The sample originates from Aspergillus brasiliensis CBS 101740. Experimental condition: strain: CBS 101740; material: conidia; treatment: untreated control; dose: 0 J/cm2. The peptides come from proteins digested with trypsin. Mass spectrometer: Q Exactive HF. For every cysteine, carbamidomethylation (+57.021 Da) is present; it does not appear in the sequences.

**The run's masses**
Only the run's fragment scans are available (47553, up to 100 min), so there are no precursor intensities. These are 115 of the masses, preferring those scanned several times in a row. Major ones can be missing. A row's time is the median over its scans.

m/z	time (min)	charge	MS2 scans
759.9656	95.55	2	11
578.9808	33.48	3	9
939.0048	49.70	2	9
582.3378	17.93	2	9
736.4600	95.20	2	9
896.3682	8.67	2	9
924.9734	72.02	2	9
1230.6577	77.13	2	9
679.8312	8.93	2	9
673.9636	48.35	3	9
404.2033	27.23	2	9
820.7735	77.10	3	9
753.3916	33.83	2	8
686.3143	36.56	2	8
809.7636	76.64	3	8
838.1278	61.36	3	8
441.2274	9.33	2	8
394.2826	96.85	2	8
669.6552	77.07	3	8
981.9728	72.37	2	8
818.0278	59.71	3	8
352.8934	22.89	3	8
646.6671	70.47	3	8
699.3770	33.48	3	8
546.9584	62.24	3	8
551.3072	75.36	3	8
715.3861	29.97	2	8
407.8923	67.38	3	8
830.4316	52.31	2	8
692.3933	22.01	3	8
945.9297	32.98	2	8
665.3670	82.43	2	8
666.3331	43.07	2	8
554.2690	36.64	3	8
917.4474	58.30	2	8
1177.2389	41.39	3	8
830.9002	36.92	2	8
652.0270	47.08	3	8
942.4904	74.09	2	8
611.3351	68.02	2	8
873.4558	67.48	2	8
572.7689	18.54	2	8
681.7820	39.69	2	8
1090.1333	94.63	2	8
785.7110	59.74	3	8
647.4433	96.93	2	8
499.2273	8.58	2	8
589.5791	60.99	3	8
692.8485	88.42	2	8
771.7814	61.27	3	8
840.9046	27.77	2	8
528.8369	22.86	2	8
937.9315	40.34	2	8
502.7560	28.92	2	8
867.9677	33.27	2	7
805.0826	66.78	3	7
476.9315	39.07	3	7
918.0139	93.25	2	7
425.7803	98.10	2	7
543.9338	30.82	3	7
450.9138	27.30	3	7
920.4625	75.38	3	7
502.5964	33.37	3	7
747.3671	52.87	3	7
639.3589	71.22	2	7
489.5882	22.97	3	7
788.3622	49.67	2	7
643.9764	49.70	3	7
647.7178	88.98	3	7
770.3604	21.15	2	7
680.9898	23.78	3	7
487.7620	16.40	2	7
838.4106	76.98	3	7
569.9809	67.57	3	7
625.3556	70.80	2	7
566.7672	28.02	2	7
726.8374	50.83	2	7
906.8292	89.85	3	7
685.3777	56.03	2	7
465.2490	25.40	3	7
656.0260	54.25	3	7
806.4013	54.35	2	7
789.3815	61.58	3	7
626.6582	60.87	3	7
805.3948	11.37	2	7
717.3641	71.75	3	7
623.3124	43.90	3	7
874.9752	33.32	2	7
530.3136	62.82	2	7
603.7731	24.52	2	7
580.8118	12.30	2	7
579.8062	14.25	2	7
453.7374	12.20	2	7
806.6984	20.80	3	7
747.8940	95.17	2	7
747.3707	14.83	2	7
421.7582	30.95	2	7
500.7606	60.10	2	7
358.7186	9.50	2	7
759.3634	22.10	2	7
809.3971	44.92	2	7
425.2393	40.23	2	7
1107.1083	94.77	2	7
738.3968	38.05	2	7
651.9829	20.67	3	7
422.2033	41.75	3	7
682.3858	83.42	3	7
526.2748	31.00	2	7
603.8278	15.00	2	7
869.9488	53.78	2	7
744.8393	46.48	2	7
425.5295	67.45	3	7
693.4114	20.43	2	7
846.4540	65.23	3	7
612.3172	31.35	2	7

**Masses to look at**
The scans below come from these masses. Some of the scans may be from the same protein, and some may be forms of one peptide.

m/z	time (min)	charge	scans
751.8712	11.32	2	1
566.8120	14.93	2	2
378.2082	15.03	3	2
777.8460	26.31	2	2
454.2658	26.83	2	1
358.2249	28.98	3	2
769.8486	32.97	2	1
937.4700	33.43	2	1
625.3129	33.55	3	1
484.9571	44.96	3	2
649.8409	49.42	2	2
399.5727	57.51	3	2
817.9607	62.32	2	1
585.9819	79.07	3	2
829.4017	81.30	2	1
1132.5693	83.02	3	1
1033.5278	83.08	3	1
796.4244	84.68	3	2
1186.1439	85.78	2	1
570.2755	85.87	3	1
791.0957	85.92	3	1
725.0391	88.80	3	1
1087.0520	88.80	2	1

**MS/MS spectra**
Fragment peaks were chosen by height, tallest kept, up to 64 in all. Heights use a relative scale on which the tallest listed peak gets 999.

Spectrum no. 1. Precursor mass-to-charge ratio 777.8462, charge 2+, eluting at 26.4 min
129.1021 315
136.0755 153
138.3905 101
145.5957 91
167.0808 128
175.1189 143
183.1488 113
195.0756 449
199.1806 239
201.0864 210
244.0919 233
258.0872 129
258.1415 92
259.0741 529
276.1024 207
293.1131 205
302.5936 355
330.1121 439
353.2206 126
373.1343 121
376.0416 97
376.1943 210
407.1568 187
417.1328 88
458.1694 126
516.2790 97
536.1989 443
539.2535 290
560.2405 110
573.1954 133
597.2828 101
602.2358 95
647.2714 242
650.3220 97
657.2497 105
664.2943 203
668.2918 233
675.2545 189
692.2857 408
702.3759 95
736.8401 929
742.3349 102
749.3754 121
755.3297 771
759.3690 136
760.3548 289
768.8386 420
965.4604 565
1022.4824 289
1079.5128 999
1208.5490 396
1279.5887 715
Ion assignments: 175.1189 y1+ +R, 376.1943 y3+ +SN, 539.2535 y4+ +Y, 668.2918 y5+ +E, 755.3297 y6+ +S, 965.4604 y8+ +PI, 1022.4824 y9+ +G, 1079.5128 y10+ +G, 1208.5490 y11+ +E, 1279.5887 y12+ +A, 276.1024 b2+ +QM[+15.9949], 258.0872 b2-H2O+, 259.0741 b2-NH3+, 330.1121 b3-NH3+, 458.1694 b4-H2O+, 573.1954 b6-NH3+, 768.8386 precursor-H2O++, 201.0864 int(AE), 244.0919 int(EGG), 293.1131 int(EY), 136.0755 imm Y
Best hit: QM[+15.9949]AEGGPISEYSNR, 99%
Protein: Fatty acid synthase subunit alpha (ASPBRDRAFT_205359, A0A1L9UUG5)

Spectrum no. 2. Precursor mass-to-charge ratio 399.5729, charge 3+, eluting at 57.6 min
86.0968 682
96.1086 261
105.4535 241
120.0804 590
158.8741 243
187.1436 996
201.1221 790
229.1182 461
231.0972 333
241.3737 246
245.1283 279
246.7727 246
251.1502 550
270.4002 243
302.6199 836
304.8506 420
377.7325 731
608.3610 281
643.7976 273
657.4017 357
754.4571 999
Ion assignments: 657.4017 y5+, 754.4571 y6+ +P, 377.7325 y6++, 229.1182 b2+ +VE, 201.1221 a2+, 231.0972 int(ET), 245.1283 int(PF), 251.1502 int(LH), 86.0968 imm L/I, 120.0804 imm F
Best hit: VETIPFLHLK, 90%
Protein: Fatty acid synthase subunit alpha (ASPBRDRAFT_205359, A0A1L9UUG5)

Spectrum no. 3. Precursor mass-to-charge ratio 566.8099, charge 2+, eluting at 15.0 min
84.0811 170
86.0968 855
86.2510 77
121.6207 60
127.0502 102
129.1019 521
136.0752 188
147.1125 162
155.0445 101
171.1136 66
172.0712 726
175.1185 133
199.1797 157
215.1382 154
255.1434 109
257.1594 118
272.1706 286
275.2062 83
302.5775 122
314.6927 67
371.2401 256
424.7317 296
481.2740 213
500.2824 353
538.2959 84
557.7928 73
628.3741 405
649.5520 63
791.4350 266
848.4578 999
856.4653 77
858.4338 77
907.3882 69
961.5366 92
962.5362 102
Ion assignments: 175.1185 y1+ +R, 272.1706 y2+ +P, 371.2401 y3+ +V, 500.2824 y4+ +E, 628.3741 y5+ +K, 314.6927 y5++, 791.4350 y6+ +Y, 848.4578 y7+ +G, 424.7317 y7++, 961.5366 y8+ +I, 481.2740 y8++, 538.2959 y9++ +N, 172.0712 b2+ +GN, 255.1434 y2-NH3+, 155.0445 b2-NH3+, 257.1594 a3+, 171.1136 int(IG), 84.0811 imm K-NH3, 86.0968 imm L/I, 136.0752 imm Y, 962.5362 y8+ isotope
Best hit: GNIGYKEVPR, 99%
Protein: Fatty acid synthase subunit alpha (ASPBRDRAFT_205359, A0A1L9UUG5)

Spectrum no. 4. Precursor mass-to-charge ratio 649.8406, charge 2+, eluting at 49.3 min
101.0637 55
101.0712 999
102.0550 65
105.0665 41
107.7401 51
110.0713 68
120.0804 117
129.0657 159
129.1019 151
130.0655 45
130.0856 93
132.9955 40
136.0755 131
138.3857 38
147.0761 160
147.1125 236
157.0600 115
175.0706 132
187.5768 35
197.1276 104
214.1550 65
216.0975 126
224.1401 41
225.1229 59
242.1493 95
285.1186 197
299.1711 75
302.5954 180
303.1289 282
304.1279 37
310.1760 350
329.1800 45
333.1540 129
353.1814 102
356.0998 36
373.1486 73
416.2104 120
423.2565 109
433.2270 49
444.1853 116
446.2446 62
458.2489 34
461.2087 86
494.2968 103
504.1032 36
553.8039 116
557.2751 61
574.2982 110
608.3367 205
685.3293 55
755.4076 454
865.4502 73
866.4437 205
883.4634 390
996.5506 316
Ion assignments: 147.1125 y1+ +K, 310.1760 y2+ +Y, 423.2565 y3+ +L, 494.2968 y4+ +A, 608.3367 y5+ +N, 755.4076 y6+ +F, 883.4634 y7+ +Q, 996.5506 y8+ +L, 175.0706 b2+ +SS, 303.1289 b3+ +Q, 416.2104 b4+ +L, 129.1019 y1-H2O+, 130.0856 y1-NH3+, 866.4437 y7-NH3+, 157.0600 b2-H2O+, 285.1186 b3-H2O+, 147.0761 a2+, 214.1550 int(QL-CO), 216.0975 int(SQ), 242.1493 int(QL), 299.1711 int(NAL), 329.1800 int(SQL), 333.1540 int(FNA), 101.0712 imm Q, 120.0804 imm F, 136.0755 imm Y
Best hit: SSQLQFNALYK, 99%
Protein: Fatty acid synthase subunit alpha (ASPBRDRAFT_205359, A0A1L9UUG5)

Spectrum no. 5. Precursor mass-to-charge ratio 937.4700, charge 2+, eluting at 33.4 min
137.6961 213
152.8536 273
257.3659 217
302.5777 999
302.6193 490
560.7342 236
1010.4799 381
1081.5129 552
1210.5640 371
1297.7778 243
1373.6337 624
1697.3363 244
Ion assignments: 1010.4799 y9+, 1081.5129 y10+ +A, 1210.5640 y11+ +E, 1373.6337 y12+ +Y
Best hit: TLASKYEAYDAATSVQR, 90%
Protein: Fatty acid synthase subunit alpha (ASPBRDRAFT_205359, A0A1L9UUG5)

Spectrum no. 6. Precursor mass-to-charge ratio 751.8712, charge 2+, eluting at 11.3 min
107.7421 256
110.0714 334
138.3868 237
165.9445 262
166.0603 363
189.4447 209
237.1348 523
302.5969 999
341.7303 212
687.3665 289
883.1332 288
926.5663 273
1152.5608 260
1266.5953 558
Ion assignments: 1152.5608 y10+, 1266.5953 y11+ +N, 237.1348 b2+ +VH, 110.0714 imm H
Best hit: VHNTTADAQYQVR, 60%
Protein: Tricalbin (ASPBRDRAFT_34995, A0A1L9U4F8), if the peptide is right

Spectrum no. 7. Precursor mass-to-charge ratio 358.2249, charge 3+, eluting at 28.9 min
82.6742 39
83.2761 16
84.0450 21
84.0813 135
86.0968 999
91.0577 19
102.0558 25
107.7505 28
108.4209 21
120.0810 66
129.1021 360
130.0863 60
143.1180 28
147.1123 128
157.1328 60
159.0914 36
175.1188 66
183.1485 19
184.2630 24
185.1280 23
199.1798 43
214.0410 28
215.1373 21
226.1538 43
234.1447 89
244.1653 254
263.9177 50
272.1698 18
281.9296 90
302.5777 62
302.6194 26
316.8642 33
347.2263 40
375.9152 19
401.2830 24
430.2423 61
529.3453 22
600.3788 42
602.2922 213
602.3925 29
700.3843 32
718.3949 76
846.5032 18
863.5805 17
Ion assignments: 147.1123 y1+ +K, 234.1447 y2+ +S, 347.2263 y3+ +L, 718.3949 y6+ +EEL, 846.5032 y7+ +K, 129.1021 y1-H2O+, 130.0863 y1-NH3+, 700.3843 y6-H2O+, 199.1798 a2+, 84.0450 imm E-H2O, 84.0813 imm K-NH3, 86.0968 imm L/I, 102.0558 imm E
Best hit: LLKEELLSK, 99%
Protein: 6-phosphogluconolactonase (ASPBRDRAFT_52938, A0A1L9UTU5)

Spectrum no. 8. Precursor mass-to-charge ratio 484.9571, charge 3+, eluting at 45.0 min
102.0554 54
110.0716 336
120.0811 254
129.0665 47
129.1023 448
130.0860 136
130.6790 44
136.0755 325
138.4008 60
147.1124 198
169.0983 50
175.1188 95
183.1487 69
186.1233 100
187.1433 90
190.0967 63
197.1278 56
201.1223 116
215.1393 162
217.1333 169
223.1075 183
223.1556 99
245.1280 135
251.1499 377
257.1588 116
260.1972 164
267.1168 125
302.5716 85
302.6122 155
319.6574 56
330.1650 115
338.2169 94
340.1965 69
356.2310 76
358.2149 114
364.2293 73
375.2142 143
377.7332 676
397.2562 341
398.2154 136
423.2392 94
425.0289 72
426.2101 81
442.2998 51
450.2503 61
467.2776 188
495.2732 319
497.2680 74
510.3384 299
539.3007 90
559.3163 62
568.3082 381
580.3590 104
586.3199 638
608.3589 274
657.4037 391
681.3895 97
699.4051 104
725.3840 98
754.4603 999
Against scan 2, the neutral mass is about 256.15 Da heavier. Recurring here: scan 2's y5+, y6+ and y6++.
Ion assignments: 147.1124 y1+ +K, 260.1972 y2+ +L, 397.2562 y3+ +H, 510.3384 y4+ +L, 657.4037 y5+ +F, 754.4603 y6+ +P, 377.7332 y6++, 129.0665 b2+ +AG, 257.1588 b3+ +K, 356.2310 b4+ +V, 586.3199 b6+ +ET, 699.4051 b7+ +I, 129.1023 y1-H2O+, 130.0860 y1-NH3+, 120.0811 b3-H2O++, 338.2169 b4-H2O+, 568.3082 b6-H2O+, 681.3895 b7-H2O+, 186.1233 int(GK), 187.1433 int(TI-CO), 197.1278 int(TI-H2O), 215.1393 int(TI), 217.1333 int(PF-CO), 223.1556 int(LH-CO), 245.1280 int(PF), 251.1499 int(LH), 330.1650 int(VET), 358.2149 int(IPF), 398.2154 int(FLH), 495.2732 int(PFLH), 608.3589 int(PFLHL), 102.0554 imm E, 110.0716 imm H
Best hit: AGKVETIPFLHLK, 99%
Protein: Fatty acid synthase subunit alpha (ASPBRDRAFT_205359, A0A1L9UUG5)

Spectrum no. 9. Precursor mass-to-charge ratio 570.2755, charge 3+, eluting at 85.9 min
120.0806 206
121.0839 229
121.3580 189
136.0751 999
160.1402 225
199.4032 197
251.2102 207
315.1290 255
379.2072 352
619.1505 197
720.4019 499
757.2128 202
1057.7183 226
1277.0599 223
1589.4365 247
Ion assignments: 379.2072 y3+ +FGR, 720.4019 y6+ +DII, 315.1290 b3+ +QDA, 120.0806 imm F, 136.0751 imm Y
Best hit: QDALSM[+15.9949]YYDIIFGR at M+1, 60%
Protein: Fatty acid synthase subunit alpha (ASPBRDRAFT_205359, A0A1L9UUG5), if the peptide is right

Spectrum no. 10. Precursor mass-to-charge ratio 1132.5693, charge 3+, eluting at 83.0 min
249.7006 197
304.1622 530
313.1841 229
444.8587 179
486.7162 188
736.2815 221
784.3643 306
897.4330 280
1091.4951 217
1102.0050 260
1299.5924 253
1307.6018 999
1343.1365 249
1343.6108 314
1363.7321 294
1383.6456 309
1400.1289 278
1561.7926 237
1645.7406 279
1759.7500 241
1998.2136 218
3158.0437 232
Ion assignments: 304.1622 y2+ +ER, 784.3643 y6+, 1307.6018 y23++, 1343.1365 y24++ +A
Best hit: VLAQALLAPGNGSPEDTAQFSKWDIFFADER at M+2, 60%
Protein: 6-phosphogluconolactonase (ASPBRDRAFT_52938, A0A1L9UTU5), if the peptide is right

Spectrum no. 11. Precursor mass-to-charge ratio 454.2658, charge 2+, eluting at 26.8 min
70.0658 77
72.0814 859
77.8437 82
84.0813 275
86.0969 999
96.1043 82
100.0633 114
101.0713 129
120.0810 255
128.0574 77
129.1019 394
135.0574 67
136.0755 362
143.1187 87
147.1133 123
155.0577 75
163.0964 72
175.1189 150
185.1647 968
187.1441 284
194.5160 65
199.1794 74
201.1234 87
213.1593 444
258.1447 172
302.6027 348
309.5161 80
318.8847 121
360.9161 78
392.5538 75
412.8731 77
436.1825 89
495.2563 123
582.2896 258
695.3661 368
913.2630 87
Ion assignments: 147.1133 y1+ +K, 495.2563 y4+ +GYQ, 582.2896 y5+ +S, 695.3661 y6+ +L, 213.1593 b2+ +VL, 129.1019 y1-H2O+, 258.1447 y2-NH3+, 185.1647 a2+, 201.1234 int(LS), 436.1825 int(SGYQ), 72.0814 imm V, 84.0813 imm K-NH3, 86.0969 imm L/I, 101.0713 imm Q, 136.0755 imm Y
Best hit: VLLSGYQK, 98%
Protein: Tricalbin (ASPBRDRAFT_34995, A0A1L9U4F8)

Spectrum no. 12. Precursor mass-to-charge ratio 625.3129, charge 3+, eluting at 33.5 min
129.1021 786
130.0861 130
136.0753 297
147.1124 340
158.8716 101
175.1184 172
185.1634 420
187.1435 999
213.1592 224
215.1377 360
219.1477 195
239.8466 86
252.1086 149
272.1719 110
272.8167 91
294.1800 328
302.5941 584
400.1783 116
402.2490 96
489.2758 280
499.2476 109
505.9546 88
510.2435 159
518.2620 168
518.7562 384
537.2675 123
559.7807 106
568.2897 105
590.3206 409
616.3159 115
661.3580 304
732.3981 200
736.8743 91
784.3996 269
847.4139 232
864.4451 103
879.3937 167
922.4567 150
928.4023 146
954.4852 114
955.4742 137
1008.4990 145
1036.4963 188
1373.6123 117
Ion assignments: 175.1184 y1+ +R, 402.2490 y3+ +VQ, 489.2758 y4+ +S, 590.3206 y5+ +T, 661.3580 y6+ +A, 732.3981 y7+ +A, 847.4139 y8+ +D, 1373.6123 y12+, 215.1377 b2+ +TL, 864.4451 b8+, 187.1435 a2+, 136.0753 imm Y
Best hit: TLASKYEAYDAATSVQR, 99%
Protein: Fatty acid synthase subunit alpha (ASPBRDRAFT_205359, A0A1L9UUG5)

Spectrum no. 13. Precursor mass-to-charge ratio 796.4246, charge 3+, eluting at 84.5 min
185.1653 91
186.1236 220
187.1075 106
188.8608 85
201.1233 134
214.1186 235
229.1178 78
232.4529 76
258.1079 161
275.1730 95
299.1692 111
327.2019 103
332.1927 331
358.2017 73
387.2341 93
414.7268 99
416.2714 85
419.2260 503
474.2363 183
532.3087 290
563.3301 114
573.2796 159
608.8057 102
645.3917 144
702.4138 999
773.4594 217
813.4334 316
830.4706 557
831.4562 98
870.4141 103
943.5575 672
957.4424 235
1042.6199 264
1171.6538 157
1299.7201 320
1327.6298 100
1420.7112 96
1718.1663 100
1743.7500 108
Ion assignments: 275.1730 y3+ +GAK, 332.1927 y4+ +G, 419.2260 y5+ +S, 532.3087 y6+ +I, 645.3917 y7+ +L, 702.4138 y8+ +G, 830.4706 y9+ +Q, 943.5575 y10+ +L, 1042.6199 y11+ +V, 1171.6538 y12+ +E, 1299.7201 y14+ +GA, 214.1186 b2+ +NV, 327.2019 b3+ +L, 474.2363 b4+ +M[+15.9949], 201.1233 y2-NH3+, 870.4141 b10-H2O+, 957.4424 b11-H2O+, 1327.6298 b15-H2O+, 186.1236 a2+, 229.1178 int(EV), 258.1079 int(GAE), 299.1692 int(LQG)
Best hit: NVLM[+15.9949]TGAGAGSIGAEVLQGLISGGAK, 99%
Protein: Fatty acid synthase subunit alpha (ASPBRDRAFT_205359, A0A1L9UUG5)

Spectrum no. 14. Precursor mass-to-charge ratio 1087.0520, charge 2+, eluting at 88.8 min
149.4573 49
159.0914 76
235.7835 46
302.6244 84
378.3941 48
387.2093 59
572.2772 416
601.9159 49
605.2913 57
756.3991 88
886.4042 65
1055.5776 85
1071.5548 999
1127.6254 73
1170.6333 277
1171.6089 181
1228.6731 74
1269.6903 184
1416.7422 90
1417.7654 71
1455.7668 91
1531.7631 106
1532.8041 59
Ion assignments: 572.2772 y5+, 756.3991 y7+ +AI, 1071.5548 y10+ +PFA, 1170.6333 y11+ +V, 1269.6903 y12+ +V, 1416.7422 y13+ +F, 886.4042 b8-H2O+, 159.0914 imm W
Best hit: GLGWDLDFVVPFAAIPENGR, 90%
Protein: Fatty acid synthase subunit alpha (ASPBRDRAFT_205359, A0A1L9UUG5)

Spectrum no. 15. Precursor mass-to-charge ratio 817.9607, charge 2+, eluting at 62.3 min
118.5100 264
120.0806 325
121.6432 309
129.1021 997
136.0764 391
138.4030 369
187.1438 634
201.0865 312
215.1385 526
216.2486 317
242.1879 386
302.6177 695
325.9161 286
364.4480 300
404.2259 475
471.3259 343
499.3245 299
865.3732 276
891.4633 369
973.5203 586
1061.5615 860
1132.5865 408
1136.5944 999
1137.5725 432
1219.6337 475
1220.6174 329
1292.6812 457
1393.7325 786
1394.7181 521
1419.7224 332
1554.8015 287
Ion assignments: 404.2259 y4+, 1136.5944 y10+, 1292.6812 y12+ +GV, 1393.7325 y13+ +T, 242.1879 b2+ +KL, 499.3245 b5+ +TGV, 471.3259 a5+, 136.0764 imm Y
Best hit: KLTGVYLDVLESAAR, 90%
Protein: Fatty acid synthase subunit alpha (ASPBRDRAFT_205359, A0A1L9UUG5)

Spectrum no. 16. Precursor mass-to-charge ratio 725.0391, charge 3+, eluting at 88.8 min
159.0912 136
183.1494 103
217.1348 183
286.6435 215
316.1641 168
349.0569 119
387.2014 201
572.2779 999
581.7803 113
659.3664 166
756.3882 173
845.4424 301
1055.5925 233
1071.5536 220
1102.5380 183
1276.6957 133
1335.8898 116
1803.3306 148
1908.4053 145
The same neutral mass as scan 14, in a different charge state and at about the same time. Recurring here: that scan's y5+, y7+ and y10+.
Ion assignments: 572.2779 y5+, 286.6435 y5++, 756.3882 y7+ +AI, 1071.5536 y10+ +PFA, 1102.5380 b10+, 316.1641 int(PFA), 387.2014 int(PFAA), 159.0912 imm W
Best hit: GLGWDLDFVVPFAAIPENGR, 60%
Protein: Fatty acid synthase subunit alpha (ASPBRDRAFT_205359, A0A1L9UUG5), if the peptide is right

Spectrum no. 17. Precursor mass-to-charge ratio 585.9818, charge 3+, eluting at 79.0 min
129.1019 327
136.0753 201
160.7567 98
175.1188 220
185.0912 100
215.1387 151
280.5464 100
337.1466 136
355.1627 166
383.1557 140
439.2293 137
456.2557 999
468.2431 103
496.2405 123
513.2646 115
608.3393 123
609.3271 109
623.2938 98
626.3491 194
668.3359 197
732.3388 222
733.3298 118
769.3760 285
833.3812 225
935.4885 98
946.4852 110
Ion assignments: 175.1188 y1+ +R, 456.2557 y4+ +PPS, 732.3388 y6+ +M[+15.9949]E, 833.3812 y7+ +T, 513.2646 b5+, 626.3491 b6+ +L, 439.2293 y4-NH3+, 668.3359 y6-CH4SO+, 383.1557 b4-NH3+, 496.2405 b5-NH3+, 608.3393 b6-H2O+, 609.3271 b6-NH3+, 185.0912 int(PS), 215.1387 int(LT)
Best hit: QDGVLLLALTM[+15.9949]EPPSR, 90%
Protein: Fatty acid synthase subunit alpha (ASPBRDRAFT_205359, A0A1L9UUG5)

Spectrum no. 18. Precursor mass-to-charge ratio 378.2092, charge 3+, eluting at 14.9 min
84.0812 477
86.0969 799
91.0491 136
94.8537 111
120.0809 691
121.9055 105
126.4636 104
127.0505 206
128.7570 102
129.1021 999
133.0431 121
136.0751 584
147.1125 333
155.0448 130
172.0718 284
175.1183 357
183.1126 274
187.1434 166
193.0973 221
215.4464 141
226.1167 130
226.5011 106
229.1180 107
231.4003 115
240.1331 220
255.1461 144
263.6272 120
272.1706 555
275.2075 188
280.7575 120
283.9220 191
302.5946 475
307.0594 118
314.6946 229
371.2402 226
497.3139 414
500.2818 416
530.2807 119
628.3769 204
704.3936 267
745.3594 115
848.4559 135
Same neutral mass as scan 3, at another charge and at about the same time. Shared peaks include that scan's b2+, y1+, y2+, y3+, y4+, y5+, y5++ and y7+.
Ion assignments: 175.1183 y1+ +R, 272.1706 y2+ +P, 371.2402 y3+ +V, 500.2818 y4+ +E, 628.3769 y5+ +K, 314.6946 y5++, 848.4559 y7+ +GY, 172.0718 b2+ +GN, 255.1461 y2-NH3+, 155.0448 b2-NH3+, 745.3594 b7-NH3+, 84.0812 imm K-NH3, 86.0969 imm L/I, 136.0751 imm Y
Best hit: GNIGYKEVPR, 99%
Protein: Fatty acid synthase subunit alpha (ASPBRDRAFT_205359, A0A1L9UUG5)

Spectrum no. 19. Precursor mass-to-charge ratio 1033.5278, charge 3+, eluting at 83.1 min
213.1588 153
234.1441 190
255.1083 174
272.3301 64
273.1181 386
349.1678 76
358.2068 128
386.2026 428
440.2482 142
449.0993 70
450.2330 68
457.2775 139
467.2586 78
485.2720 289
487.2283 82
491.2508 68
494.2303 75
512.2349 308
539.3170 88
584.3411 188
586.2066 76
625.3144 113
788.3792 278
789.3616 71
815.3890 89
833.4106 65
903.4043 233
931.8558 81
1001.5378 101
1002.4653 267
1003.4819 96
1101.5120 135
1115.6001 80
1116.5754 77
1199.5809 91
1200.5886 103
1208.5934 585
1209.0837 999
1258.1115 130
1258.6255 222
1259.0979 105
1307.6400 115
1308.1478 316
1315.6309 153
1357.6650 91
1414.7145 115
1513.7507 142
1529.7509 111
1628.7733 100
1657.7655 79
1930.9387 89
Ion assignments: 234.1441 y2+ +SK, 349.1678 y3+ +D, 512.2349 y4+ +Y, 625.3144 y5+ +I, 788.3792 y6+ +Y, 903.4043 y7+ +D, 1002.4653 y8+ +V, 1315.6309 y11+ +EAL, 1414.7145 y12+ +V, 1529.7509 y13+ +D, 1657.7655 y14+ +Q, 1208.5934 y21++, 1258.1115 y22++ +V, 1307.6400 y23++ +V, 273.1181 b3+ +GSQ, 386.2026 b4+ +L, 485.2720 b5+ +V, 584.3411 b6+ +V, 494.2303 y4-H2O+, 1199.5809 y21-H2O++, 255.1083 b3-H2O+, 467.2586 b5-H2O+, 358.2068 a4+, 457.2775 a5+, 213.1588 int(LV), 487.2283 int(PFNQ), 491.2508 int(LVDY), 1308.1478 y23++ isotope
Best hit: GSQLVVVPFNQGSKQDVEALVDYIYDSK, 99%
Protein: Fatty acid synthase subunit alpha (ASPBRDRAFT_205359, A0A1L9UUG5)

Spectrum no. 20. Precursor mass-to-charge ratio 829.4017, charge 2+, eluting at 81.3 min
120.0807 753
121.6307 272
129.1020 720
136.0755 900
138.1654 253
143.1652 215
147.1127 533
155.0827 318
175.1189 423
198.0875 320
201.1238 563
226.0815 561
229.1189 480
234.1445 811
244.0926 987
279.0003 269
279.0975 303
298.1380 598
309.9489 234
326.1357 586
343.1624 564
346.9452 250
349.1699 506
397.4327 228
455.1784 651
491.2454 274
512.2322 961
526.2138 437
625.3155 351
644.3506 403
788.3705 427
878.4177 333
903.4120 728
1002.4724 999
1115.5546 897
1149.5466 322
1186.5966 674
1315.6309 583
Against scan 19, this peptide measures about 1440.77 Da lighter. Recurring here: that scan's y2+, y3+, y4+, y5+, y6+, y7+, y8+ and y11+.
Ion assignments: 147.1127 y1+ +K, 234.1445 y2+ +S, 349.1699 y3+ +D, 512.2322 y4+ +Y, 625.3155 y5+ +I, 788.3705 y6+ +Y, 903.4120 y7+ +D, 1002.4724 y8+ +V, 1115.5546 y9+ +L, 1186.5966 y10+ +A, 1315.6309 y11+ +E, 244.0926 b2+ +QD, 343.1624 b3+ +V, 129.1020 y1-H2O+, 226.0815 b2-H2O+, 326.1357 b3-NH3+, 455.1784 b4-NH3+, 526.2138 b5-NH3+, 201.1238 int(VE-CO), 229.1189 int(VE), 279.0975 int(DY), 491.2454 int(LVDY), 136.0755 imm Y
Best hit: QDVEALVDYIYDSK, 99%
Protein: Fatty acid synthase subunit alpha (ASPBRDRAFT_205359, A0A1L9UUG5)

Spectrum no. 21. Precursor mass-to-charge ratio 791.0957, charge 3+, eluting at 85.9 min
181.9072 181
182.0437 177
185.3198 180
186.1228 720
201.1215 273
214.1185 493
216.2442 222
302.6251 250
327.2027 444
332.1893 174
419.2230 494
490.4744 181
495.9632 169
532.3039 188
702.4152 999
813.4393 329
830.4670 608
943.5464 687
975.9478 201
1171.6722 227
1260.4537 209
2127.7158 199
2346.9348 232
Relative to scan 13, the neutral mass is about 15.99 Da lighter. The peaks in common include that scan's b3+, y4+, y5+, y6+, y8+, y9+, y10+ and y12+.
Ion assignments: 332.1893 y4+, 419.2230 y5+ +S, 532.3039 y6+ +I, 702.4152 y8+ +GL, 830.4670 y9+ +Q, 943.5464 y10+ +L, 1171.6722 y12+ +EV, 214.1185 b2+ +NV, 327.2027 b3+ +L, 201.1215 y2-NH3+, 813.4393 y9-NH3+, 186.1228 a2+
Best hit: NVLMTGAGAGSIGAEVLQGLISGGAK, 90%
Protein: Fatty acid synthase subunit alpha (ASPBRDRAFT_205359, A0A1L9UUG5)

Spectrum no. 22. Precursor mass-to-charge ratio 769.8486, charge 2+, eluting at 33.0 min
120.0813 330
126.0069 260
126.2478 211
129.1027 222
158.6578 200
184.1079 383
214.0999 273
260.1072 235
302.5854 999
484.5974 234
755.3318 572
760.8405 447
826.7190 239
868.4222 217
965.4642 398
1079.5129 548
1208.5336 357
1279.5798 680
Compared with scan 1, this peptide measures about 16.00 Da lighter. Shared peaks include that scan's y6+, y8+, y10+, y11+ and y12+. Shifted by that mass: scan 1's b2+ to 260.1072.
Ion assignments: 755.3318 y6+, 868.4222 y7+ +I, 965.4642 y8+ +P, 1079.5129 y10+ +GG, 1208.5336 y11+ +E, 1279.5798 y12+ +A, 260.1072 b2+ +QM, 760.8405 precursor-H2O++
Best hit: QMAEGGPISEYSNR, 90%
Protein: Fatty acid synthase subunit alpha (ASPBRDRAFT_205359, A0A1L9UUG5)

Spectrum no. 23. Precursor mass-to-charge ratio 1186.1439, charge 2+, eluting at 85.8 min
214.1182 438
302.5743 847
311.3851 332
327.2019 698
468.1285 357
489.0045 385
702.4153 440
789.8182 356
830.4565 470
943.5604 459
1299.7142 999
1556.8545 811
Same neutral mass as scan 21, at another charge and at about the same time. Recurring here: scan 21's b2+, b3+, y8+, y9+ and y10+.
Ion assignments: 702.4153 y8+, 830.4565 y9+ +Q, 943.5604 y10+ +L, 1299.7142 y14+, 1556.8545 y17+ +GSI, 214.1182 b2+ +NV, 327.2019 b3+ +L
Best hit: NVLMTGAGAGSIGAEVLQGLISGGAK, 90%
Protein: Fatty acid synthase subunit alpha (ASPBRDRAFT_205359, A0A1L9UUG5)

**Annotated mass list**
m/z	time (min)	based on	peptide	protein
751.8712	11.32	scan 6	VHNTTADAQYQVR (uncertain)	Tricalbin (A0A1L9U4F8), if the peptide is right
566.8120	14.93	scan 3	GNIGYKEVPR	Fatty acid synthase subunit alpha (A0A1L9UUG5)
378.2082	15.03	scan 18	GNIGYKEVPR	Fatty acid synthase subunit alpha (A0A1L9UUG5)
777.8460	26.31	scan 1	QM[+15.9949]AEGGPISEYSNR	Fatty acid synthase subunit alpha (A0A1L9UUG5)
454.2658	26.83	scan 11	VLLSGYQK	Tricalbin (A0A1L9U4F8)
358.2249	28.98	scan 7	LLKEELLSK	6-phosphogluconolactonase (A0A1L9UTU5)
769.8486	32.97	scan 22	QMAEGGPISEYSNR	Fatty acid synthase subunit alpha (A0A1L9UUG5)
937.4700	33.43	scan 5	TLASKYEAYDAATSVQR	Fatty acid synthase subunit alpha (A0A1L9UUG5)
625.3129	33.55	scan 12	TLASKYEAYDAATSVQR	Fatty acid synthase subunit alpha (A0A1L9UUG5)
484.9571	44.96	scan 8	AGKVETIPFLHLK	Fatty acid synthase subunit alpha (A0A1L9UUG5)
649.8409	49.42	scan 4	SSQLQFNALYK	Fatty acid synthase subunit alpha (A0A1L9UUG5)
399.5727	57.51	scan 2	VETIPFLHLK	Fatty acid synthase subunit alpha (A0A1L9UUG5)
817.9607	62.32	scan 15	KLTGVYLDVLESAAR	Fatty acid synthase subunit alpha (A0A1L9UUG5)
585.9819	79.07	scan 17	QDGVLLLALTM[+15.9949]EPPSR	Fatty acid synthase subunit alpha (A0A1L9UUG5)
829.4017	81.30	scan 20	QDVEALVDYIYDSK	Fatty acid synthase subunit alpha (A0A1L9UUG5)
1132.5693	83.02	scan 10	VLAQALLAPGNGSPEDTAQFSKWDIFFADER at M+2 (uncertain)	6-phosphogluconolactonase (A0A1L9UTU5), if the peptide is right
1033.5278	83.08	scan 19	GSQLVVVPFNQGSKQDVEALVDYIYDSK	Fatty acid synthase subunit alpha (A0A1L9UUG5)
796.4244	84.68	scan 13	NVLM[+15.9949]TGAGAGSIGAEVLQGLISGGAK	Fatty acid synthase subunit alpha (A0A1L9UUG5)
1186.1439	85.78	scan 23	NVLMTGAGAGSIGAEVLQGLISGGAK	Fatty acid synthase subunit alpha (A0A1L9UUG5)
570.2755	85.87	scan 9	QDALSM[+15.9949]YYDIIFGR at M+1 (uncertain)	Fatty acid synthase subunit alpha (A0A1L9UUG5), if the peptide is right
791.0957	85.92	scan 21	NVLMTGAGAGSIGAEVLQGLISGGAK	Fatty acid synthase subunit alpha (A0A1L9UUG5)
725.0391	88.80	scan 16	GLGWDLDFVVPFAAIPENGR (uncertain)	Fatty acid synthase subunit alpha (A0A1L9UUG5), if the peptide is right
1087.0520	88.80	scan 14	GLGWDLDFVVPFAAIPENGR	Fatty acid synthase subunit alpha (A0A1L9UUG5)

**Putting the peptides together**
- Scans 1, 2, 3, 4, 5, 8, 12, 13, 14, 15, 17, 18, 19, 20, 21, 22 and 23: 12 peptides of Fatty acid synthase subunit alpha (ASPBRDRAFT_205359, A0A1L9UUG5). These scans cover residues 60-76, 260-275, 503-512, 524-537, 560-570, 607-619, 631-645, 654-679, 706-733 and 735-754 of its 1862 residues. Scans 9 and 16 may belong here too.